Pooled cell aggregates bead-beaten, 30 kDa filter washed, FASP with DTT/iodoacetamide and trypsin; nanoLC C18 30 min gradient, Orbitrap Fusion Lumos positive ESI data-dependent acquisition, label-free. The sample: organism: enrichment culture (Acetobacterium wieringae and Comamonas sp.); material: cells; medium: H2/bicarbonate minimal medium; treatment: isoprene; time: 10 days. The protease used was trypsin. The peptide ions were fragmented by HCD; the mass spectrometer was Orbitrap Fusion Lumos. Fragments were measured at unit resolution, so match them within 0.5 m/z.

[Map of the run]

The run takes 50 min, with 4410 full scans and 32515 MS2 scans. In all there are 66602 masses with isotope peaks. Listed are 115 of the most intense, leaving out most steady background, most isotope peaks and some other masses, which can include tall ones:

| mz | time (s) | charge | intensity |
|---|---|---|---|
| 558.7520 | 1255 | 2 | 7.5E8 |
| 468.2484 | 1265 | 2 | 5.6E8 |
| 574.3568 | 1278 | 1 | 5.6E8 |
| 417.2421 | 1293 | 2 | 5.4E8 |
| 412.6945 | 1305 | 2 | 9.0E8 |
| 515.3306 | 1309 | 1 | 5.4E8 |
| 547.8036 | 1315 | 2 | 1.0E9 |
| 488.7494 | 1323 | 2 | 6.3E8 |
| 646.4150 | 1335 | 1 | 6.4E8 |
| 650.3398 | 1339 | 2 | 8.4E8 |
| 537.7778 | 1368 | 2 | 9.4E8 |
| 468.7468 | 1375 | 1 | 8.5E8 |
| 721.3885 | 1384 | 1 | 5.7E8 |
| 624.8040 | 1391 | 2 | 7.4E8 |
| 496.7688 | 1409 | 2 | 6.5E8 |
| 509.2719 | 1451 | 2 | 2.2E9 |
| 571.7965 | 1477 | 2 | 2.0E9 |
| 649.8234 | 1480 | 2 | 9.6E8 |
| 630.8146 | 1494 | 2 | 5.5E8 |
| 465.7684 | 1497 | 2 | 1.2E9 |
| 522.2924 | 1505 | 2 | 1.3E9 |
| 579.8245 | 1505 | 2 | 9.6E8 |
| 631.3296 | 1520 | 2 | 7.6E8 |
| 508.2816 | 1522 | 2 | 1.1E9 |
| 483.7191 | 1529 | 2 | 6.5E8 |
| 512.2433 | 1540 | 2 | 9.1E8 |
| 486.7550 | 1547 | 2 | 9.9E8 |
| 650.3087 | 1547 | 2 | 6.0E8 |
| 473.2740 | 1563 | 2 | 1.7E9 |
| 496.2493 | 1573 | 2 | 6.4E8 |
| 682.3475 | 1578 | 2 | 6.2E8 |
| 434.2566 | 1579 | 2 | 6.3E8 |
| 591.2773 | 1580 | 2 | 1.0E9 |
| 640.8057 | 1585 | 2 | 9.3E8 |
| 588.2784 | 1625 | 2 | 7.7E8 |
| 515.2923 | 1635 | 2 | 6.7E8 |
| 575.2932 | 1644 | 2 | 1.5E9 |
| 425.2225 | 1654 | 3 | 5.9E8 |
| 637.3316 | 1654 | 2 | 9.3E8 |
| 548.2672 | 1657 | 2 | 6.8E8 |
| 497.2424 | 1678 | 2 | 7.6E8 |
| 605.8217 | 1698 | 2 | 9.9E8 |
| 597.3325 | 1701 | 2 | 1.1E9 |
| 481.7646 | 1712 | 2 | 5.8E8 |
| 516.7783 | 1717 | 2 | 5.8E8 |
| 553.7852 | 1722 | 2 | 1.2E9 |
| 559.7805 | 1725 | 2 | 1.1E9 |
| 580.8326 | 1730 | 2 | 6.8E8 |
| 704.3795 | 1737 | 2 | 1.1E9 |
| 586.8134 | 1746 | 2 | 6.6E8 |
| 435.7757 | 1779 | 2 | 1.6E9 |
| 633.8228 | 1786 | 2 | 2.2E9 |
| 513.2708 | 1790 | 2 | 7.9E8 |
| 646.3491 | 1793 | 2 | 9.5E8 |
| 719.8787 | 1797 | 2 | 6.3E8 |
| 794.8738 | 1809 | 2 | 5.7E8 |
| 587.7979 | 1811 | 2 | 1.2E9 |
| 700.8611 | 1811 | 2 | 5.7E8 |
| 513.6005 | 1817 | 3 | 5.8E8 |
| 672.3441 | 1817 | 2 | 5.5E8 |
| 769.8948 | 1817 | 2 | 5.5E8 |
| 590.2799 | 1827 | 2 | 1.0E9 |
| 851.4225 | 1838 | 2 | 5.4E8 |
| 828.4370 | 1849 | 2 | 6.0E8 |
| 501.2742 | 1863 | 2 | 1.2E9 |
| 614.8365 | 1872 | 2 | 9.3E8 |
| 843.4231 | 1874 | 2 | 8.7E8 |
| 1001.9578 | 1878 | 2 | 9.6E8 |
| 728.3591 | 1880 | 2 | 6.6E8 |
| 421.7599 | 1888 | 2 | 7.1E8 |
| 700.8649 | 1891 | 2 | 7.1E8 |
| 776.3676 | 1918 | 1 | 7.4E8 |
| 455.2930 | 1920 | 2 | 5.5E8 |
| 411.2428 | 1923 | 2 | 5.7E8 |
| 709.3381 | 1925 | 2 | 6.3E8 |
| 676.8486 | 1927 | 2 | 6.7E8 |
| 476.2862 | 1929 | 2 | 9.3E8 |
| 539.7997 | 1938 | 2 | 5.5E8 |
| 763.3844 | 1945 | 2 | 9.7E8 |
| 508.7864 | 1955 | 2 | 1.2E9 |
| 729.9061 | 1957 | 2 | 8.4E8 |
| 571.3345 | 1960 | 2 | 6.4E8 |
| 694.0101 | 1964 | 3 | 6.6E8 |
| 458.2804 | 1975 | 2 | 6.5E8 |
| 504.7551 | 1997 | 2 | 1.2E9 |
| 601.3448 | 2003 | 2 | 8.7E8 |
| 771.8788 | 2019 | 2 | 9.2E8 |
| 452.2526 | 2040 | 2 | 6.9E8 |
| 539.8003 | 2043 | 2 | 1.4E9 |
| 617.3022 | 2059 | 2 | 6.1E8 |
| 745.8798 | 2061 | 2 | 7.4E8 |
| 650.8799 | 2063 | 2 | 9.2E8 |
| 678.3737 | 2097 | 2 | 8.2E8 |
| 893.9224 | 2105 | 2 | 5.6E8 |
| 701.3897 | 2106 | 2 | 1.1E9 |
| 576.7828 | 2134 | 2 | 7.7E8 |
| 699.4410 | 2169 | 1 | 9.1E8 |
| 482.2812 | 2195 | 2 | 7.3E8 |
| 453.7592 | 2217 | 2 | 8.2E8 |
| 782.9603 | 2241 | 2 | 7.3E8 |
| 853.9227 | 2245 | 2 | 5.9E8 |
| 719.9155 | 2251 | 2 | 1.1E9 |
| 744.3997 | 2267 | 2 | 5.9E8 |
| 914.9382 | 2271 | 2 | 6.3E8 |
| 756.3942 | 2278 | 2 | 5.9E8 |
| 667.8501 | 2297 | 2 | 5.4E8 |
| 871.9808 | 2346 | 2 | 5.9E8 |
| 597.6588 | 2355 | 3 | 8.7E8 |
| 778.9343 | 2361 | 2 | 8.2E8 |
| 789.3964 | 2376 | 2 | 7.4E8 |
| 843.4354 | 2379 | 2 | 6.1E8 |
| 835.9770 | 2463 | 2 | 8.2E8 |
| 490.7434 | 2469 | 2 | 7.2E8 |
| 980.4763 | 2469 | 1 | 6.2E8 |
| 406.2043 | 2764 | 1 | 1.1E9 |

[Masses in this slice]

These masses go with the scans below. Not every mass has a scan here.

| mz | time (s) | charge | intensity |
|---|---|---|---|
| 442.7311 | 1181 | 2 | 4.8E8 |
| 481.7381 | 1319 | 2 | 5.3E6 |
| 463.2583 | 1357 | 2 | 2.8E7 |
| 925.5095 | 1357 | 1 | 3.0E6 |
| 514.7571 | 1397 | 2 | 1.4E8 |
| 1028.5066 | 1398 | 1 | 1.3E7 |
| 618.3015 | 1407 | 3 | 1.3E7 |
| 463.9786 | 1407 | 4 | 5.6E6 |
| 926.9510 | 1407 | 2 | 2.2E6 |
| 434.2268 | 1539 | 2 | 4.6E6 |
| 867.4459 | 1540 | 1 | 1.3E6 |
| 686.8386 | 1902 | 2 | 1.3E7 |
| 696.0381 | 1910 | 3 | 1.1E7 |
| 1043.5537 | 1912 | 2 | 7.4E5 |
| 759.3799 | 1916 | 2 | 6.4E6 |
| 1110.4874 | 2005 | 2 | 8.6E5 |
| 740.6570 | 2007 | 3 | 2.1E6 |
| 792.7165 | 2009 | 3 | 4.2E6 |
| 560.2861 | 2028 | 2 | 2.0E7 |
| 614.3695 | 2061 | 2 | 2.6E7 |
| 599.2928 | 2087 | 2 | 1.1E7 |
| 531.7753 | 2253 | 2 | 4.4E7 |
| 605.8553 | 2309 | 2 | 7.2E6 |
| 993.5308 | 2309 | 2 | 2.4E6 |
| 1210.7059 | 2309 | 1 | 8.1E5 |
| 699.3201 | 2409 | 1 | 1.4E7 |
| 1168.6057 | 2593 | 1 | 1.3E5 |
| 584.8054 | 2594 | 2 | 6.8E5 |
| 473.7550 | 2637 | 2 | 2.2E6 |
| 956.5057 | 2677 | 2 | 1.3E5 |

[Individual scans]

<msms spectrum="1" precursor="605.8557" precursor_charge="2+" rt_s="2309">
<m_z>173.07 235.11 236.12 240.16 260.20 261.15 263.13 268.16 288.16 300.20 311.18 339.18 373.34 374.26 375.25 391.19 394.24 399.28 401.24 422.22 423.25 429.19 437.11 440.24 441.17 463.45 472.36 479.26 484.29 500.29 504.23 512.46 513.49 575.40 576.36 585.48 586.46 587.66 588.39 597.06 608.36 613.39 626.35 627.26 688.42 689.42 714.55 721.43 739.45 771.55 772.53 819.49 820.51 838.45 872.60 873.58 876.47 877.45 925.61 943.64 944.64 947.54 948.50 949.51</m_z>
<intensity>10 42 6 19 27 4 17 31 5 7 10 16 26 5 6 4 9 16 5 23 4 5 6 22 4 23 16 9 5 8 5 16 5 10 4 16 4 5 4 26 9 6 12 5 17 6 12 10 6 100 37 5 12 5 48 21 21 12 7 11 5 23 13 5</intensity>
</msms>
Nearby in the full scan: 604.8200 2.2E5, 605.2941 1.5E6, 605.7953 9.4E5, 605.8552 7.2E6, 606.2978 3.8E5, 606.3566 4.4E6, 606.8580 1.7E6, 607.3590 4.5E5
Assigned peaks: 260.20: y2, 373.34: y3, 472.36: y4, 585.48: y5, 714.55: y6, 771.55: y7, 872.60: y8, 943.64: y9, 268.16: b3, 339.18: b4, 440.24: b5, 626.35: b7, 739.45: b8, 838.45: b9, 925.61: y9-H2O, 422.22: b5-H2O, 479.26: b6-H2O, 608.36: b7-H2O, 721.43: b8-H2O, 820.51: b9-H2O, 240.16: a3, 311.18: a4, 597.06: prec-H2O++, 374.26: y3 13C, 441.17: b5 13C, 586.46: y5 13C, 627.26: b7 13C, 772.53: y7 13C, 873.58: y8 13C, 944.64: y9 13C
Proposed peptide: (-17.03)-QGVATGEIVILK - 0.99

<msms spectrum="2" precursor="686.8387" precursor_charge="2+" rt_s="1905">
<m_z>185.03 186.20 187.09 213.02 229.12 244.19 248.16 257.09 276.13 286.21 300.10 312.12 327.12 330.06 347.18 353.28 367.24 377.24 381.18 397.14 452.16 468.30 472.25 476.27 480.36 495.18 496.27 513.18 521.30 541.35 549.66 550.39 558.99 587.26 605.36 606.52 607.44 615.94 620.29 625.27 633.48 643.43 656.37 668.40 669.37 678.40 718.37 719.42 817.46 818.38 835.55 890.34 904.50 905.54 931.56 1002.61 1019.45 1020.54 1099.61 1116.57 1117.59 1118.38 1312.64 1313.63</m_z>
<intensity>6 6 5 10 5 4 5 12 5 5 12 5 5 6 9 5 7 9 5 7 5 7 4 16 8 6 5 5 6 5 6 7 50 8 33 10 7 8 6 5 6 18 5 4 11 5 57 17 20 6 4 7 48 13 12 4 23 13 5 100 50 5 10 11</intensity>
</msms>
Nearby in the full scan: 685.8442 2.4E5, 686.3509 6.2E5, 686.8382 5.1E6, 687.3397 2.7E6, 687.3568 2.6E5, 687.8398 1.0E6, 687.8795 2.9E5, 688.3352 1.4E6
Assigned peaks: 276.13: y2, 347.18: y3, 476.27: y4, 605.36: y5, 718.37: y6, 817.46: y7, 904.50: y8, 1019.45: y9, 1116.57: y10, 558.99: y10++, 615.94: y11++, 257.09: b3, 587.26: y5-H2O, 1099.61: y10-NH3, 452.16: b5-NH3, 229.12: a3, 606.52: y5 13C, 719.42: y6 13C, 818.38: y7 13C, 905.54: y8 13C, 1020.54: y9 13C, 1117.59: y10 13C
Proposed peptide: AANPDSVLEEATR - 0.99

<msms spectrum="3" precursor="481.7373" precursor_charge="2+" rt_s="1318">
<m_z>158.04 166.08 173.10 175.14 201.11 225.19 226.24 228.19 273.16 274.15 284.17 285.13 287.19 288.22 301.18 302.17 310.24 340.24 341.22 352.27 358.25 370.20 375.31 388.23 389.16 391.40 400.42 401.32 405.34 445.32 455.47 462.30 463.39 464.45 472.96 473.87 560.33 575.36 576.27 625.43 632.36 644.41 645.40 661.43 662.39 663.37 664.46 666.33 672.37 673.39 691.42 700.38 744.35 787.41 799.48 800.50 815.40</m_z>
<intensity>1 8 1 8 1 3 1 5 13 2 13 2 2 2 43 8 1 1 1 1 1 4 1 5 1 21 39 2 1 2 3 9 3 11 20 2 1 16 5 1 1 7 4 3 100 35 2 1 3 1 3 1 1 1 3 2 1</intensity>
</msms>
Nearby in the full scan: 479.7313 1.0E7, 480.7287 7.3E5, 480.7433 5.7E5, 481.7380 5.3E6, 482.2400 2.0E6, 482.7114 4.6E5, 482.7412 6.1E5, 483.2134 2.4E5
Assigned peaks: 175.14: y1, 462.30: y4, 575.36: y5, 288.22: y5++, 662.39: y6, 799.48: y7, 400.42: y7++, 301.18: b2, 388.23: b3, 644.41: y6-H2O, 391.40: y7-H2O++, 284.17: b2-NH3, 370.20: b3-H2O, 273.16: a2, 472.96: prec-H2O++, 389.16: b3 13C, 463.39: y4 13C, 576.27: y5 13C, 663.37: y6 13C, 800.50: y7 13C
Proposed peptide: YHSLSAER - 0.99

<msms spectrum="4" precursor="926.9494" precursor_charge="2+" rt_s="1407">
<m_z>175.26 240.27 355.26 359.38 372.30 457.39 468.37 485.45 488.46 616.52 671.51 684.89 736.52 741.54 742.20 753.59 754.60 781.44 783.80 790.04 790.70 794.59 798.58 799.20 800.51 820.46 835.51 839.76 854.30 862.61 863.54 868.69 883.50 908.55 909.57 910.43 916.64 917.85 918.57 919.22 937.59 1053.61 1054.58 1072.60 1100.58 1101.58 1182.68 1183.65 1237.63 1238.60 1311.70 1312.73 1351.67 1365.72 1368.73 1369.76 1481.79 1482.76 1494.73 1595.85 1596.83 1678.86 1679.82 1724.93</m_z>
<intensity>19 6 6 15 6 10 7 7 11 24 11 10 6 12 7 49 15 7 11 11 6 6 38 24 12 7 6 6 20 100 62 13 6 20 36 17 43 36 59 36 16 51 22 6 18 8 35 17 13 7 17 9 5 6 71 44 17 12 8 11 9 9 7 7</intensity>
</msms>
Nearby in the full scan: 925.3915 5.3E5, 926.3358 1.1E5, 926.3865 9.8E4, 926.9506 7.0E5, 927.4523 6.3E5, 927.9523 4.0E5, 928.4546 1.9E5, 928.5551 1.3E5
Assigned peaks: 175.26: y1, 359.38: y3, 488.46: y4, 616.52: y5, 753.59: y6, 916.64: y7, 1053.61: y8, 1182.68: y9, 1311.70: y10, 1368.73: y11, 684.89: y11++, 1481.79: y12, 741.54: y12++, 1595.85: y13, 798.58: y13++, 1724.93: y14, 372.30: b3, 485.45: b4, 671.51: b6, 800.51: b7, 937.59: b8, 1100.58: b9, 1237.63: b10, 1365.72: b11, 1494.73: b12, 1678.86: b14, 736.52: y6-NH3, 1351.67: y11-NH3, 240.27: b2-H2O, 355.26: b3-NH3, 468.37: b4-NH3, 457.39: a4, 909.57: a8, 1072.60: a9, 754.60: y6 13C, 1054.58: y8 13C, 1101.58: b9 13C, 1183.65: y9 13C, 1238.60: b10 13C, 1312.73: y10 13C, 1369.76: y11 13C, 1482.76: y12 13C, 1596.83: y13 13C, 1679.82: b14 13C
Proposed peptide: KENLGEEHYHQEALR - 0.99

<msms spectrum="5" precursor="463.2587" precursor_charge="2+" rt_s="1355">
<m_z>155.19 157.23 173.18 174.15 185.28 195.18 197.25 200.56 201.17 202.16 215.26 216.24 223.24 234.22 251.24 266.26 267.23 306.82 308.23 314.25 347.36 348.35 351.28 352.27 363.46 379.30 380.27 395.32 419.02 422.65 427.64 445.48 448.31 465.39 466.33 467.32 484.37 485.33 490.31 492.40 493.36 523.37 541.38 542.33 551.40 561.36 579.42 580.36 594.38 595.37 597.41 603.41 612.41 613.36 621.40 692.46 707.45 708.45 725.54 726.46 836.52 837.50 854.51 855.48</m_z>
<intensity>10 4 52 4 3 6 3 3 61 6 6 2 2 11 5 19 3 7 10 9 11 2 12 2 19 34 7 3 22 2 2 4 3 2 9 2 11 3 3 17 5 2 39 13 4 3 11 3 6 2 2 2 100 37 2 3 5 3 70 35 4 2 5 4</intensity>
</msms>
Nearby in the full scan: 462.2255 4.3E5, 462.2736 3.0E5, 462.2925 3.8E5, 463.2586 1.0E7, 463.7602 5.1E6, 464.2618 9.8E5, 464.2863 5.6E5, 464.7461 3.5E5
Assigned peaks: 234.22: y2, 347.36: y3, 484.37: y4, 541.38: y5, 612.41: y6, 725.54: y7, 363.46: y7++, 854.51: y8, 201.17: b2, 314.25: b3, 579.42: b6, 692.46: b7, 466.33: y4-H2O, 523.37: y5-H2O, 594.38: y6-H2O, 707.45: y7-H2O, 836.52: y8-H2O, 419.02: y8-H2O++, 561.36: b6-H2O, 173.18: a2, 551.40: a6, 485.33: y4 13C, 542.33: y5 13C, 580.36: b6 13C, 613.36: y6 13C, 726.46: y7 13C
Proposed peptide: AEIAGHISK - 0.99

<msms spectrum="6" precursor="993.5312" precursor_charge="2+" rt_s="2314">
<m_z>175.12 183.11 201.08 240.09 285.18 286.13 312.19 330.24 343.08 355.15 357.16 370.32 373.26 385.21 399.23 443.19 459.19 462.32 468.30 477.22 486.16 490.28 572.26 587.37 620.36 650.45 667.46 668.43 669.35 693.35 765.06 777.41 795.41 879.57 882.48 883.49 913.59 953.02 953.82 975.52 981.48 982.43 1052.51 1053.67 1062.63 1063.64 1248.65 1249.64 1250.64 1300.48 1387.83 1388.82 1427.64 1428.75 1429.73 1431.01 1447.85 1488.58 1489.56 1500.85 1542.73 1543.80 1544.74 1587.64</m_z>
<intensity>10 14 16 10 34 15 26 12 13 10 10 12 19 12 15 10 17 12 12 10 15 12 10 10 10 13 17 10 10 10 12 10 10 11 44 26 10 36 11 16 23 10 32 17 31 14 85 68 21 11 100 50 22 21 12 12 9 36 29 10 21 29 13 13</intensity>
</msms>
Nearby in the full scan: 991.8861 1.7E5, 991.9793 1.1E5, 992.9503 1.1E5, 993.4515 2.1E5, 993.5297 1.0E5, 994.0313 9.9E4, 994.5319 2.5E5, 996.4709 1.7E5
Assigned peaks: 175.12: y1, 1062.63: y9, 1387.83: y12, 1500.85: y13, 201.08: b2, 486.16: b5, 795.41: b8, 183.11: b2-H2O, 240.09: b3-H2O, 468.30: b5-H2O, 777.41: b8-H2O, 1063.64: y9 13C, 1388.82: y12 13C
Proposed peptide: LSGIDIPVEPVTSEQFVR - 0.90

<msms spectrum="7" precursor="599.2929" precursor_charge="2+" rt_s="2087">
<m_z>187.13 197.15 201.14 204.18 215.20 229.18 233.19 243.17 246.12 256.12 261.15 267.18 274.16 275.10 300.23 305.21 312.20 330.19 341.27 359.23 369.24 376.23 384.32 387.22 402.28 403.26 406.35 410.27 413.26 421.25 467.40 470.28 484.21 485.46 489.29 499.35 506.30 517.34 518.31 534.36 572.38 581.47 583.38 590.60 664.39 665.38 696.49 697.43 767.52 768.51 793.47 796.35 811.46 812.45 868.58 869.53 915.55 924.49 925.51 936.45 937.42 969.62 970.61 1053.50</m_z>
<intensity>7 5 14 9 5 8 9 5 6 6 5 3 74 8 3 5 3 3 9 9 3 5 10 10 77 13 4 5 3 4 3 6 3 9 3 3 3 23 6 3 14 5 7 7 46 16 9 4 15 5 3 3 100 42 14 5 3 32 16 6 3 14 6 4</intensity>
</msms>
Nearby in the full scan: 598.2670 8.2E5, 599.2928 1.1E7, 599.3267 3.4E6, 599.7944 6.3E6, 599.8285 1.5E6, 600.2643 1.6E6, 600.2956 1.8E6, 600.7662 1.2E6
Assigned peaks: 204.18: y2, 305.21: y3, 402.28: y4, 517.34: y5, 664.39: y6, 811.46: y7, 406.35: y7++, 924.49: y8, 1053.50: y9, 274.16: b3, 387.22: b4, 534.36: b5, 796.35: b7, 187.13: y2-NH3, 384.32: y4-H2O, 499.35: y5-H2O, 793.47: y7-H2O, 256.12: b3-H2O, 369.24: b4-H2O, 246.12: a3, 359.23: a4, 506.30: a5, 403.26: y4 13C, 518.31: y5 13C, 665.38: y6 13C, 812.45: y7 13C, 925.51: y8 13C
Proposed peptide: SGEIFFDPTGK - 0.99

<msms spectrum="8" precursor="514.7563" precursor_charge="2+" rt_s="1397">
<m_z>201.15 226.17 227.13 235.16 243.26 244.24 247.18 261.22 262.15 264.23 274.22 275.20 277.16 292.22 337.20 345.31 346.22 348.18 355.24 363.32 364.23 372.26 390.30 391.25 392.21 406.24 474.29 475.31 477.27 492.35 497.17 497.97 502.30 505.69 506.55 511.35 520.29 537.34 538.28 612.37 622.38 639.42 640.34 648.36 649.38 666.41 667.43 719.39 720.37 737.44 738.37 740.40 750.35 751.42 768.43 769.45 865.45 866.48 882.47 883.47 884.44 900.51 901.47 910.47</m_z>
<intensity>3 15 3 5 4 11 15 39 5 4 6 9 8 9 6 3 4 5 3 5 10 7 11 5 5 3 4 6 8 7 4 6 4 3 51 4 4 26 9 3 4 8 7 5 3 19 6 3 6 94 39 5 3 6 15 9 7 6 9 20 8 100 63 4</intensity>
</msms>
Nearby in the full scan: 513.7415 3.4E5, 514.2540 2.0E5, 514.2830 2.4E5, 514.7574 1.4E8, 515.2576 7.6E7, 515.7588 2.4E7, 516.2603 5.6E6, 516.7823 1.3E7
Assigned peaks: 261.22: y2, 390.30: y3, 537.34: y4, 666.41: y5, 737.44: y6, 900.51: y7, 292.22: b2, 363.32: b3, 492.35: b4, 639.42: b5, 768.43: b6, 882.47: b7, 243.26: y2-H2O, 244.24: y2-NH3, 372.26: y3-H2O, 520.29: y4-NH3, 648.36: y5-H2O, 719.39: y6-H2O, 720.37: y6-NH3, 883.47: y7-NH3, 274.22: b2-H2O, 275.20: b2-NH3, 345.31: b3-H2O, 346.22: b3-NH3, 474.29: b4-H2O, 475.31: b4-NH3, 622.38: b5-NH3, 750.35: b6-H2O, 751.42: b6-NH3, 865.45: b7-NH3, 264.23: a2, 740.40: a6, 538.28: y4 13C, 667.43: y5 13C, 738.37: y6 13C, 769.45: b6 13C, 884.44: y7-NH3 13C, 901.47: y7 13C
Proposed peptide: KYAEFENK - 0.99

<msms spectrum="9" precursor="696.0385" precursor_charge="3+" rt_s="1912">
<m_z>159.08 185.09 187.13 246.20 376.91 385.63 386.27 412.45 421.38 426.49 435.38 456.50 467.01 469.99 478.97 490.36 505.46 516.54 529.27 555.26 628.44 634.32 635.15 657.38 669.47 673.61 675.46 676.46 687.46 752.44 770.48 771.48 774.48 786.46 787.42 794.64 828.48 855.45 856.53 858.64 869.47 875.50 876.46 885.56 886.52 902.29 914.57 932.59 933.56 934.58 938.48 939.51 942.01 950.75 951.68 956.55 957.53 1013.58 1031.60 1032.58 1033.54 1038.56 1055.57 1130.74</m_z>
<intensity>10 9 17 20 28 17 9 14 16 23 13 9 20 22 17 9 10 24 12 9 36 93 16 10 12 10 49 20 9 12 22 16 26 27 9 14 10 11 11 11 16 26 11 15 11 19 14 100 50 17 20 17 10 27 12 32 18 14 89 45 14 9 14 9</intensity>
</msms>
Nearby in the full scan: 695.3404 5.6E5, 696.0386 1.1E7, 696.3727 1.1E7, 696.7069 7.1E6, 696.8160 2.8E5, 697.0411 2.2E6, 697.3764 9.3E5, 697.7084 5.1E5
Assigned peaks: 246.20: y2, 490.36: y4, 675.46: y6, 774.48: y7, 875.50: y8, 932.59: y9, 467.01: y9++, 1031.60: y10, 516.54: y10++, 1130.74: y11, 673.61: y13++, 794.64: y15++, 858.64: y16++, 902.29: y17++, 950.75: y18++, 634.32: y18+++, 187.13: b2, 628.44: b6, 855.45: b8, 956.55: b9, 478.97: b9++, 1055.57: b10, 914.57: y9-H2O, 938.48: b9-H2O, 159.08: a2, 676.46: y6 13C, 876.46: y8 13C, 933.56: y9 13C, 957.53: b9 13C, 1032.58: y10 13C
Proposed peptide: ADPSKELNTVVGTVGKDEVK - 0.99

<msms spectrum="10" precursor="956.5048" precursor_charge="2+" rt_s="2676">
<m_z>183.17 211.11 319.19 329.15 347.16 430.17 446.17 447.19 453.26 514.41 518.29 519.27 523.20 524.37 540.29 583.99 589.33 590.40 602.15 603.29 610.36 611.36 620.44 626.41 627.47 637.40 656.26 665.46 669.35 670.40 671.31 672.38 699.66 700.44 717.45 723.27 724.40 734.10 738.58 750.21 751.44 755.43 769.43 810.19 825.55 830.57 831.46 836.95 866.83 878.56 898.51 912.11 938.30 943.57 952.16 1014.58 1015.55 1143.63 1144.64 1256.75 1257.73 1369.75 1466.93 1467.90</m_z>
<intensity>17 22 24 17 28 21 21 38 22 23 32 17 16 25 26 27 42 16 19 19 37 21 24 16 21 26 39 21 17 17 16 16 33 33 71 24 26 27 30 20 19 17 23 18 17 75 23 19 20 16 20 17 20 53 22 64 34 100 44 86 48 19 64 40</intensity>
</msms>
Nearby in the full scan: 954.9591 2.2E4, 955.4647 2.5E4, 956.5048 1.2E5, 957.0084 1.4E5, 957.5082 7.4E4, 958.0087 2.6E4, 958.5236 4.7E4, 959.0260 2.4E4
Assigned peaks: 319.19: y3, 447.19: y4, 518.29: y5, 589.33: y6, 717.45: y7, 830.57: y8, 943.57: y9, 1014.58: y10, 1143.63: y11, 1256.75: y12, 1369.75: y13, 1466.93: y14, 734.10: y14++, 446.17: b5, 656.26: b7, 769.43: b8, 898.51: b9, 430.17: y4-NH3, 590.40: y6 13C, 831.46: y8 13C, 1015.55: y10 13C, 1144.64: y11 13C, 1257.73: y12 13C, 1467.90: y14 13C
Proposed peptide: VSGDSPIIEALIQAAQN(+0.98)GK - 0.90

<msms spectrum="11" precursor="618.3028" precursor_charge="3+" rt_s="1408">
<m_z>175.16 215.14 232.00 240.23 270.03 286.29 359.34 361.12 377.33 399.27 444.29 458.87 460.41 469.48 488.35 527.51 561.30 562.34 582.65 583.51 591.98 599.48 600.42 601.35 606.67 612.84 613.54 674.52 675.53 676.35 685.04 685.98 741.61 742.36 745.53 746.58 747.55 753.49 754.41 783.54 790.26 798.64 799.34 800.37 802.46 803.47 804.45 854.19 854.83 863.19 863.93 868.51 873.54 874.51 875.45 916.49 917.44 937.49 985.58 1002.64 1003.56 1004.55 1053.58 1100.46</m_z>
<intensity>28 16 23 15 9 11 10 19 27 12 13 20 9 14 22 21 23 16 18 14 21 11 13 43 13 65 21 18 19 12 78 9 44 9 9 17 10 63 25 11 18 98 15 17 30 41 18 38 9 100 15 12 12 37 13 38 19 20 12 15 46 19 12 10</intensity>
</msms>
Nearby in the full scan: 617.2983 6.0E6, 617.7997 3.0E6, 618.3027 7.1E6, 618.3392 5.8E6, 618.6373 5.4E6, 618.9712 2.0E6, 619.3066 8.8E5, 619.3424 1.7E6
Same neutral mass as scan 4, at another charge and at about the same time. Recurring here: that scan's y3, y4, y6, y7, y8, y11++, y12++ and y13++.
Assigned peaks: 175.16: y1, 359.34: y3, 488.35: y4, 753.49: y6, 377.33: y6++, 916.49: y7, 458.87: y7++, 1053.58: y8, 527.51: y8++, 591.98: y9++, 685.04: y11++, 741.61: y12++, 798.64: y13++, 863.19: y14++, 800.37: b7, 937.49: b8, 469.48: b8++, 1100.46: b9, 783.54: b13++, 460.41: b8-H2O++, 674.52: b11-H2O++, 754.41: y6 13C, 917.44: y7 13C
Proposed peptide: KENLGEEHYHQEALR - 0.99

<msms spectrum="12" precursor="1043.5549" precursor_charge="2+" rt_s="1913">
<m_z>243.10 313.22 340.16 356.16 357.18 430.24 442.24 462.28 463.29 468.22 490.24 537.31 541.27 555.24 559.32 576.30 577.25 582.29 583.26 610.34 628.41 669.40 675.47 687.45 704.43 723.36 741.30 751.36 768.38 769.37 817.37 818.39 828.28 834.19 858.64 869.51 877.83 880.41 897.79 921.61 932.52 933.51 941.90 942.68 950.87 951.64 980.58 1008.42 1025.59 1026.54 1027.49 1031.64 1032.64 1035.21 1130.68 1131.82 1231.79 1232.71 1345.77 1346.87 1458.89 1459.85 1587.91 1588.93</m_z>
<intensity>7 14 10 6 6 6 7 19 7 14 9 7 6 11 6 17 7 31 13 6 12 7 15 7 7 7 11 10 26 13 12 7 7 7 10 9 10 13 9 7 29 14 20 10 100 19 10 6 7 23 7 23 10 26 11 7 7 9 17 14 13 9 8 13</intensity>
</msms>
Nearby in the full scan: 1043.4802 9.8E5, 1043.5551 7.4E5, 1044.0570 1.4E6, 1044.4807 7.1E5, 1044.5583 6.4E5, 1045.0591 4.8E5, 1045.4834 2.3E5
The same neutral mass as scan 9, in a different charge state and at about the same time. Recurring here: scan 9's b6, y4, y6, y9, y10, y11, y16++ and y18++.
Assigned peaks: 490.24: y4, 675.47: y6, 932.52: y9, 1031.64: y10, 1130.68: y11, 1231.79: y12, 1345.77: y13, 1458.89: y14, 1587.91: y15, 858.64: y16++, 950.87: y18++, 628.41: b6, 741.30: b7, 357.18: y3-H2O, 610.34: b6-H2O, 723.36: b7-H2O, 933.51: y9 13C, 1032.64: y10 13C, 1131.82: y11 13C, 1346.87: y13 13C, 1459.85: y14 13C
Proposed peptide: ADPSKELNTVVGTVGKDEVK - 0.99

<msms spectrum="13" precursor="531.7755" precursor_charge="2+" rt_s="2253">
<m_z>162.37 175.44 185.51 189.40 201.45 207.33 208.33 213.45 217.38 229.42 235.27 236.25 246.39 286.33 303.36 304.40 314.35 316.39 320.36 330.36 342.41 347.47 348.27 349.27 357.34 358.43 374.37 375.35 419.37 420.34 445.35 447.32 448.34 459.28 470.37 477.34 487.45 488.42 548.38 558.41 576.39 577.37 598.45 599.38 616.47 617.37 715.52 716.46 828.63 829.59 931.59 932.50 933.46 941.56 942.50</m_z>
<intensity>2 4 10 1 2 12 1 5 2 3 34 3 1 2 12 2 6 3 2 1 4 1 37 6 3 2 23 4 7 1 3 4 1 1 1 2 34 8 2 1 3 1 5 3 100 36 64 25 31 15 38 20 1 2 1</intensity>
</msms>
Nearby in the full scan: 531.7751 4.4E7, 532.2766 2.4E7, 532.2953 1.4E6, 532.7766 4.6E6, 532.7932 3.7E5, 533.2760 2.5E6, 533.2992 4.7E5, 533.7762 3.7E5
Assigned peaks: 303.36: y3, 374.37: y4, 487.45: y5, 616.47: y6, 715.52: y7, 828.63: y8, 931.59: y9, 235.27: b2, 348.27: b3, 447.32: b4, 576.39: b5, 286.33: y3-NH3, 357.34: y4-NH3, 598.45: y6-H2O, 207.33: a2, 320.36: a3, 419.37: a4, 375.35: y4 13C, 448.34: b4 13C, 488.42: y5 13C, 577.37: b5 13C, 617.37: y6 13C, 716.46: y7 13C, 829.59: y8 13C, 932.50: y9 13C
Proposed peptide: MCLVEIAGAR - 0.99

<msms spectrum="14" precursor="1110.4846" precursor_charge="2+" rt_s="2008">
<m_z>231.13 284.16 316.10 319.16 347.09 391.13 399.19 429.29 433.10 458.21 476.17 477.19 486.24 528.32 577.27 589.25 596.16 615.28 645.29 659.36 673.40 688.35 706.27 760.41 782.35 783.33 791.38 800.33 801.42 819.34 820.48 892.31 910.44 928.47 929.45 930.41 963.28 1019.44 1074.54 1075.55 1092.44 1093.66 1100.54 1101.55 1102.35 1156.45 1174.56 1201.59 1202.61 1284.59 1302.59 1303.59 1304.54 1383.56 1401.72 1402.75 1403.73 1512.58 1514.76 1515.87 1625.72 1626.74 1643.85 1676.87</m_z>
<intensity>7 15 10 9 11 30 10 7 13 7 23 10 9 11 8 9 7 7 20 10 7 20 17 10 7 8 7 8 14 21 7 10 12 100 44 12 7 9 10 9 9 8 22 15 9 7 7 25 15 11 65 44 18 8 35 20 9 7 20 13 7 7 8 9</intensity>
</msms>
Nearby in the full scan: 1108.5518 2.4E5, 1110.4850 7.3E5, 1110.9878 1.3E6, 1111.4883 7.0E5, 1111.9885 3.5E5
Assigned peaks: 284.16: y2, 399.19: y3, 528.32: y4, 659.36: y5, 760.41: y6, 928.47: y8, 1100.54: y10, 1201.59: y11, 1302.59: y12, 1401.72: y13, 1514.76: y14, 1643.85: y15, 231.13: b2, 391.13: b3, 577.27: b4, 706.27: b5, 819.34: b6, 1019.44: b8, 910.44: y8-H2O, 1284.59: y12-H2O, 1383.56: y13-H2O, 1625.72: y15-H2O, 688.35: b5-H2O, 801.42: b6-H2O, 791.38: a6, 820.48: b6 13C, 929.45: y8 13C, 1202.61: y11 13C, 1303.59: y12 13C, 1402.75: y13 13C, 1515.87: y14 13C
Proposed peptide: TEC(+57.02)WELVTTGDPATMEDHK - 0.99

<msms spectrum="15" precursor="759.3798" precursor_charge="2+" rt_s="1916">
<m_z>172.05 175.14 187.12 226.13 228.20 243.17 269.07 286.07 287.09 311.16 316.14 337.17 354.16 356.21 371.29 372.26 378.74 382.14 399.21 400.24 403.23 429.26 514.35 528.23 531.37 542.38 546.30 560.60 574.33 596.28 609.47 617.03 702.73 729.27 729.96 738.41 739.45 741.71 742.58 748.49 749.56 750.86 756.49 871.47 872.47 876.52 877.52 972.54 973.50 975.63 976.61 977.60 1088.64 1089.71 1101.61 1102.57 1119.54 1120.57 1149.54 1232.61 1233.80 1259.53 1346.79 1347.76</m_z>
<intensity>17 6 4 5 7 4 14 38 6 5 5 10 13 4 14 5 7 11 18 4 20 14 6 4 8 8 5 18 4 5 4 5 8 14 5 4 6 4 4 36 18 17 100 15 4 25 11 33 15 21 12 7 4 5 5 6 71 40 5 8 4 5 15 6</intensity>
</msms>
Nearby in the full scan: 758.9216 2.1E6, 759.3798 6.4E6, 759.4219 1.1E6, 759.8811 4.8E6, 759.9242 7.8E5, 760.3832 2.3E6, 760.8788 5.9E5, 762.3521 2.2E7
Assigned peaks: 175.14: y1, 403.23: y3, 531.37: y4, 756.49: y6, 378.74: y6++, 871.47: y7, 972.54: y8, 1119.54: y9, 560.60: y9++, 1232.61: y10, 617.03: y10++, 1346.79: y11, 172.05: b1, 286.07: b2, 399.21: b3, 546.30: b4, 514.35: y4-NH3, 738.41: y6-H2O, 739.45: y6-NH3, 1101.61: y9-H2O, 1102.57: y9-NH3, 269.07: b2-NH3, 382.14: b3-NH3, 528.23: b4-H2O, 371.29: a3, 400.24: b3 13C, 872.47: y7 13C, 973.50: y8 13C, 1120.57: y9 13C, 1233.80: y10 13C, 1347.76: y11 13C
Proposed peptide: (+43.01)-QNIFTDPQKPMR - 0.90

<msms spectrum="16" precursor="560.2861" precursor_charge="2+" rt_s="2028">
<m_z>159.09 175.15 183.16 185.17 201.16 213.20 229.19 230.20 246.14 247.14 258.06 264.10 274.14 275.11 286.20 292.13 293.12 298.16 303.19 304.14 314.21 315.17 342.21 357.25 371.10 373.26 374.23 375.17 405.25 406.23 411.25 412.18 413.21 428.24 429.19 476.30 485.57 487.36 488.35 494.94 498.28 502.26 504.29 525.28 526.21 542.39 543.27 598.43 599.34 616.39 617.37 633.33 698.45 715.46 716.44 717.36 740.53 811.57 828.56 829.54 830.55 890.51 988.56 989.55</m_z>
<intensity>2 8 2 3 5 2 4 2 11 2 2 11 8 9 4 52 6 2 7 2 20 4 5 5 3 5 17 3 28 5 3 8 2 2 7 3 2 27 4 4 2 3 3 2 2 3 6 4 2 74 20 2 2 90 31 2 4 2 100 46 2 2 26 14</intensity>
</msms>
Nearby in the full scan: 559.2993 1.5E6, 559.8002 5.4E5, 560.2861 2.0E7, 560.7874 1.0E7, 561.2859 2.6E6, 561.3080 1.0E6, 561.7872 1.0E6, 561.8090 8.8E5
Against scan 13, the neutral mass is about 57.02 Da heavier. Shared peaks include scan 13's y3, y4, y5, y6, y7 and y8. Shifted by that mass: that scan's b2 to 292.13, b3 to 405.25, b4 to 504.29, b5 to 633.33, y9 to 988.56.
Assigned peaks: 175.15: y1, 246.14: y2, 303.19: y3, 374.23: y4, 487.36: y5, 616.39: y6, 715.46: y7, 828.56: y8, 988.56: y9, 494.94: y9++, 292.13: b2, 405.25: b3, 504.29: b4, 633.33: b5, 229.19: y2-NH3, 286.20: y3-NH3, 357.25: y4-NH3, 598.43: y6-H2O, 274.14: b2-H2O, 275.11: b2-NH3, 264.10: a2, 476.30: a4, 375.17: y4 13C, 406.23: b3 13C, 488.35: y5 13C, 617.37: y6 13C, 716.44: y7 13C, 829.54: y8 13C, 989.55: y9 13C
Proposed peptide: MC(+57.02)LVEIAGAR - 0.99

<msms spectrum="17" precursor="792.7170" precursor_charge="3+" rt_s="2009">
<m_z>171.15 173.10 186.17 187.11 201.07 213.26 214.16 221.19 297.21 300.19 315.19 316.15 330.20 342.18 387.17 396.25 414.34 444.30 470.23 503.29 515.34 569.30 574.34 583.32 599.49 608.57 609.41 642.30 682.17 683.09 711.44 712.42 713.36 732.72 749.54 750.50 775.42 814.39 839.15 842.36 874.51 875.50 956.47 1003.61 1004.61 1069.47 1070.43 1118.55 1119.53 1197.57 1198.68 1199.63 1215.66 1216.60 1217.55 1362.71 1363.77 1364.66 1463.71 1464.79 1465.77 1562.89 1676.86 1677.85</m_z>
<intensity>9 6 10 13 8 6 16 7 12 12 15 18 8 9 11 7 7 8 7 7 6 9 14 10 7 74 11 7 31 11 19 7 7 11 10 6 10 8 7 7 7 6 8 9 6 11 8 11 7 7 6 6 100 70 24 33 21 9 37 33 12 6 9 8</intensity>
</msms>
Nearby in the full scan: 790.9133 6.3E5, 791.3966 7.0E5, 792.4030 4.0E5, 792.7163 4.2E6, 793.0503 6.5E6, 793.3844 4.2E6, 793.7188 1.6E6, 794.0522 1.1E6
Assigned peaks: 503.29: y4, 574.34: y5, 711.44: y6, 874.51: y7, 1003.61: y8, 1118.55: y9, 1215.66: y10, 608.57: y10++, 1362.71: y11, 682.17: y11++, 1463.71: y12, 732.72: y12++, 1562.89: y13, 1676.86: y14, 839.15: y14++, 171.15: b2, 300.19: b3, 814.39: b8, 1197.57: y10-H2O, 599.49: y10-H2O++, 583.32: b6-H2O, 712.42: y6 13C, 1004.61: y8 13C, 1119.53: y9 13C, 1198.68: y10-H2O 13C, 1216.60: y10 13C, 1363.77: y11 13C, 1464.79: y12 13C, 1677.85: y14 13C
Proposed peptide: IGEEATVNVTFPDEYHAENLK - 0.99

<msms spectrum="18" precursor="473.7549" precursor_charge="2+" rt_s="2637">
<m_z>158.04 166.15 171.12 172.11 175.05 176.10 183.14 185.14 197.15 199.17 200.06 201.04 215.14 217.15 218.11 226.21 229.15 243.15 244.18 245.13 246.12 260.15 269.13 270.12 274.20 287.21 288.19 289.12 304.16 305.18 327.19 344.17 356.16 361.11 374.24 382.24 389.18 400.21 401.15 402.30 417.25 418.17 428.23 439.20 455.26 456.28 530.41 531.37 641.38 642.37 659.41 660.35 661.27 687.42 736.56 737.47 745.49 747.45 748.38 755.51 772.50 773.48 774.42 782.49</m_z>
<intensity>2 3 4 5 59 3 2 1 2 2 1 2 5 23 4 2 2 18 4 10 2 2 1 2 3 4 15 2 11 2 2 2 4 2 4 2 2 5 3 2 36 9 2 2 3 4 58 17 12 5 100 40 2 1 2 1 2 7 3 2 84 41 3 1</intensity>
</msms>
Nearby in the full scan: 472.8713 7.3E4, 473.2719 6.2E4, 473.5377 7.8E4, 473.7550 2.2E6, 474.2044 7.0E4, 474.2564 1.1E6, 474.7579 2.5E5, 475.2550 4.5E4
Assigned peaks: 304.16: y2, 530.41: y4, 659.41: y5, 772.50: y6, 288.19: b2, 287.21: y2-NH3, 641.38: y5-H2O, 755.51: y6-NH3, 175.05: b1 or y1, 417.25: y3 or b3, 531.37: y4 13C, 660.35: y5 13C, 773.48: y6 13C
Proposed peptide: (+43.01)-MLEILER - 0.85

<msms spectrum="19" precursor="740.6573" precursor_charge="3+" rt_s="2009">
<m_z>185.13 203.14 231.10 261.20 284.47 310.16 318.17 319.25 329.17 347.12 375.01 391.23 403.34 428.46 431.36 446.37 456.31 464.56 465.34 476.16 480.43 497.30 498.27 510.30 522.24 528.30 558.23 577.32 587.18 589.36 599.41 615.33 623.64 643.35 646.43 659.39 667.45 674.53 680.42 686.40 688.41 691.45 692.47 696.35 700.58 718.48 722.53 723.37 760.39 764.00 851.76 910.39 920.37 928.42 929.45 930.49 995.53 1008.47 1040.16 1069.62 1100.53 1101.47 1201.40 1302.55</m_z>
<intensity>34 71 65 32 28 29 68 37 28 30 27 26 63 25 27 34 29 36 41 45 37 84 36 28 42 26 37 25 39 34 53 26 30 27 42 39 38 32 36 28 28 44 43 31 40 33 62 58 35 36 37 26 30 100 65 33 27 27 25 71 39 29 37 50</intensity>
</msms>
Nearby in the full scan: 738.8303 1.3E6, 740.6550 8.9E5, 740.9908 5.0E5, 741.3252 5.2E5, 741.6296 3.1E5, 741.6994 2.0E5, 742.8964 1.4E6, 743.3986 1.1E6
Same neutral mass as scan 14, at another charge and at about the same time. Shared peaks include scan 14's b4, y4, y5, y6, y8, y10, y11 and y12.
Assigned peaks: 528.30: y4, 659.39: y5, 760.39: y6, 928.42: y8, 522.24: y9++, 1100.53: y10, 1201.40: y11, 1302.55: y12, 995.53: y17++, 231.10: b2, 391.23: b3, 577.32: b4, 589.36: b10++, 910.39: y8-H2O, 686.40: b12-H2O++, 203.14: a2, 510.30: y4-H2O or b8++, 929.45: y8 13C, 1101.47: y10 13C
Proposed peptide: TEC(+57.02)WELVTTGDPATMEDHK - 0.99

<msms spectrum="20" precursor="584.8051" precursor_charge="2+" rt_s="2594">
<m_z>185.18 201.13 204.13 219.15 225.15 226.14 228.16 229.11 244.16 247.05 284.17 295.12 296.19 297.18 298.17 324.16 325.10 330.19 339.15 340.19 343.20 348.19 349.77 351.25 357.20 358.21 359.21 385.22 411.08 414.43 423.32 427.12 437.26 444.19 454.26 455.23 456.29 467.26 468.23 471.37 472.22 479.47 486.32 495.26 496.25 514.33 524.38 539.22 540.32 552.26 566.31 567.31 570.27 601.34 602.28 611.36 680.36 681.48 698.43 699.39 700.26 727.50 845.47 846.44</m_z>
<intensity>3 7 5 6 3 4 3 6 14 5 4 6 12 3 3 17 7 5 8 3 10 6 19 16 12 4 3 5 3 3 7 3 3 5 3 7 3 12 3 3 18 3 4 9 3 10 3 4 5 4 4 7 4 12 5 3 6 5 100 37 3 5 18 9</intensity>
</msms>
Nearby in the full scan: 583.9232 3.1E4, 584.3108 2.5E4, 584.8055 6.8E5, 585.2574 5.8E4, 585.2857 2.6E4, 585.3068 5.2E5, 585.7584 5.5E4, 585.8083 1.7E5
Assigned peaks: 204.13: y2, 351.25: y3, 514.33: y4, 601.34: y5, 698.43: y6, 349.77: y6++, 845.47: y7, 225.15: b2, 324.16: b3, 471.37: b4, 680.36: y6-H2O, 454.26: b4-NH3, 296.19: a3, 540.32: a5, 602.28: y5 13C, 699.39: y6 13C, 846.44: y7 13C
Proposed peptide: (-17.03)-QLVFPSYFGK - 0.95

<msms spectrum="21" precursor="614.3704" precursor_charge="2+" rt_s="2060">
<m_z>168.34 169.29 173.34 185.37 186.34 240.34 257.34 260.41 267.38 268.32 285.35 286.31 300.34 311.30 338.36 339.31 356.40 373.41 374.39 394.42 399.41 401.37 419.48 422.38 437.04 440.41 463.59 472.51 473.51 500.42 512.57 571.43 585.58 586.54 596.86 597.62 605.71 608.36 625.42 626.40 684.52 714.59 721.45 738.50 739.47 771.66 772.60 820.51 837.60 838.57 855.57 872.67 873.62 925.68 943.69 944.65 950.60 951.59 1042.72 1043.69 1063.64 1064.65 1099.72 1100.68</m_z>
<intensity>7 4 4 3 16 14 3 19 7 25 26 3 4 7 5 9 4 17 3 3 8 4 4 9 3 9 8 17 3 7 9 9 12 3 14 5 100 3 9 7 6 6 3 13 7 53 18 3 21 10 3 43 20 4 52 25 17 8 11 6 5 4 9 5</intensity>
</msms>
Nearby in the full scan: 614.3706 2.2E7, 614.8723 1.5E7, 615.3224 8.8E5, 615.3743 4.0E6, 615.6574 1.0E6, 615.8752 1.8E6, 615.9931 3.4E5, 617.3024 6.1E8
Relative to scan 1, the neutral mass is about 17.03 Da heavier. Shared peaks include scan 1's y2, y3, y4, y5, y6, y7, y8 and y9. Moved by the same mass: scan 1's b3 to 285.35, b9 to 855.57.
Assigned peaks: 260.41: y2, 373.41: y3, 472.51: y4, 585.58: y5, 714.59: y6, 771.66: y7, 872.67: y8, 437.04: y8++, 943.69: y9, 1042.72: y10, 1099.72: y11, 186.34: b2, 285.35: b3, 855.57: b9, 925.68: y9-H2O, 463.59: y9-H2O++, 168.34: b2-H2O, 267.38: b3-H2O, 268.32: b3-NH3, 338.36: b4-H2O, 339.31: b4-NH3, 440.41: b5-NH3, 625.42: b7-H2O, 738.50: b8-H2O, 837.60: b9-H2O, 950.60: b10-H2O, 257.34: a3, 605.71: prec-H2O++, 374.39: y3 13C, 473.51: y4 13C, 586.54: y5 13C, 772.60: y7 13C, 873.62: y8 13C, 944.65: y9 13C, 951.59: b10-H2O 13C, 1043.69: y10 13C, 1100.68: y11 13C
Proposed peptide: QGVATGEIVILK - 0.99

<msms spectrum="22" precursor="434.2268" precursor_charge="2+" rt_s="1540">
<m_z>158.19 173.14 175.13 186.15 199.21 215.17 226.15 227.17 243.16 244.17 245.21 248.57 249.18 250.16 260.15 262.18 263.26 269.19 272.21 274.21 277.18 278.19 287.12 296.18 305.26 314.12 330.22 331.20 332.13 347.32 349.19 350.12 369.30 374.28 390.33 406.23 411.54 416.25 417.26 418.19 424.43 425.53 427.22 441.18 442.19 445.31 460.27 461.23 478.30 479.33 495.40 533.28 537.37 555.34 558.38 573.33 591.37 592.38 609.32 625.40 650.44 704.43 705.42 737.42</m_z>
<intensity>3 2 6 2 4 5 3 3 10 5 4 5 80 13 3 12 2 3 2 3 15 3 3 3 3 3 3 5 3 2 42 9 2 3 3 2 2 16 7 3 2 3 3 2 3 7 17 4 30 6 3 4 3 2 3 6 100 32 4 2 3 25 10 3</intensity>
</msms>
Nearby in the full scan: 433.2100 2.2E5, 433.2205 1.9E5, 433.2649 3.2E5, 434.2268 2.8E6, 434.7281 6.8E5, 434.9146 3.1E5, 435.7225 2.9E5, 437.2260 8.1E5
Assigned peaks: 262.18: y2, 349.19: y3, 478.30: y4, 591.37: y5, 704.43: y6, 277.18: b2, 390.33: b3, 331.20: y3-H2O, 460.27: y4-H2O, 573.33: y5-H2O, 249.18: a2, 350.12: y3 13C, 479.33: y4 13C, 592.38: y5 13C, 705.42: y6 13C
Proposed peptide: YIIESDK - 0.85

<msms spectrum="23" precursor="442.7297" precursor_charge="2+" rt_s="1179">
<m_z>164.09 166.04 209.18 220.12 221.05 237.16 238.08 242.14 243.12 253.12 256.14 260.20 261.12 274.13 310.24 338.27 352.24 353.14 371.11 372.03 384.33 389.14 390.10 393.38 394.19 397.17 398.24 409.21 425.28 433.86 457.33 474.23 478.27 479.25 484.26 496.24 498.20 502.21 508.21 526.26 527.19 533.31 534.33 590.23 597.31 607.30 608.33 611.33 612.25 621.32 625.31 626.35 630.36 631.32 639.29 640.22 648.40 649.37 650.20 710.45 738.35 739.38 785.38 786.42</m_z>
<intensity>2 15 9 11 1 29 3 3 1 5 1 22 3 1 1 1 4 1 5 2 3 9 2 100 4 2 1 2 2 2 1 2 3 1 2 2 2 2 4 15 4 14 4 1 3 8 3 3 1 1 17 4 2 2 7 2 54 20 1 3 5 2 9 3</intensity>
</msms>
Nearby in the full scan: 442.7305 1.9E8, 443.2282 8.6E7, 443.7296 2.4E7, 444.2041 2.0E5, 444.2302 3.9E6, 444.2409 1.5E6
Assigned peaks: 260.20: y2, 389.14: y3, 533.31: y5, 648.40: y6, 785.38: y7, 393.38: y7++, 237.16: b2, 352.24: b3, 625.31: b6, 738.35: b7, 242.14: y2-H2O, 220.12: b2-NH3, 478.27: b5-H2O, 607.30: b6-H2O, 209.18: a2, 597.31: a6, 710.45: a7, 390.10: y3 13C, 479.25: b5-H2O 13C, 534.33: y5 13C, 608.33: b6-H2O 13C, 626.35: b6 13C, 649.37: y6 13C, 739.38: b7 13C, 786.42: y7 13C
Proposed peptide: VHDGSEIK - 0.90

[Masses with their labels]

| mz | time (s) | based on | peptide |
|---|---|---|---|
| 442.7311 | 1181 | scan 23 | VHDGSEIK |
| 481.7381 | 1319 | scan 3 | YHSLSAER |
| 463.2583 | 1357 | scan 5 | AEIAGHISK |
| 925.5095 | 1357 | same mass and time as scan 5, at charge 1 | AEIAGHISK |
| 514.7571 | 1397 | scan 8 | KYAEFENK |
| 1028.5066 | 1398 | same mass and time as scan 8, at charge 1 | KYAEFENK |
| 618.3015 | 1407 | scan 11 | KENLGEEHYHQEALR |
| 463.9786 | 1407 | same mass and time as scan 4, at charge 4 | KENLGEEHYHQEALR |
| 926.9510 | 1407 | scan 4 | KENLGEEHYHQEALR |
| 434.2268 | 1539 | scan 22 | YIIESDK |
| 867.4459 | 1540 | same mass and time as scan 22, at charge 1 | YIIESDK |
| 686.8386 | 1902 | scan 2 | AANPDSVLEEATR |
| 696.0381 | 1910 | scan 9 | ADPSKELNTVVGTVGKDEVK |
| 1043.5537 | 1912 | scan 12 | ADPSKELNTVVGTVGKDEVK |
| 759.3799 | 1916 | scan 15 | (+43.01)-QNIFTDPQKPMR |
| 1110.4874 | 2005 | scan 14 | TEC(+57.02)WELVTTGDPATMEDHK |
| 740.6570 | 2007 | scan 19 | TEC(+57.02)WELVTTGDPATMEDHK |
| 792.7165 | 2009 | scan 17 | IGEEATVNVTFPDEYHAENLK |
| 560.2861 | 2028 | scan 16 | MC(+57.02)LVEIAGAR |
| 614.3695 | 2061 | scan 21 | QGVATGEIVILK |
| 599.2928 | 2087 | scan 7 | SGEIFFDPTGK |
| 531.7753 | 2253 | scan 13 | MCLVEIAGAR |
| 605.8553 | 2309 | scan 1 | (-17.03)-QGVATGEIVILK |
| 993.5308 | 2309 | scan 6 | LSGIDIPVEPVTSEQFVR |
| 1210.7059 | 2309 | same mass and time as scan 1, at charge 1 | (-17.03)-QGVATGEIVILK |
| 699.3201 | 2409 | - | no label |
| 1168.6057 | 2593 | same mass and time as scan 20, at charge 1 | (-17.03)-QLVFPSYFGK |
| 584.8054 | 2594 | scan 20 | (-17.03)-QLVFPSYFGK |
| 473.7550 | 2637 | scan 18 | (+43.01)-MLEILER |
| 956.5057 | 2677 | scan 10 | VSGDSPIIEALIQAAQN(+0.98)GK |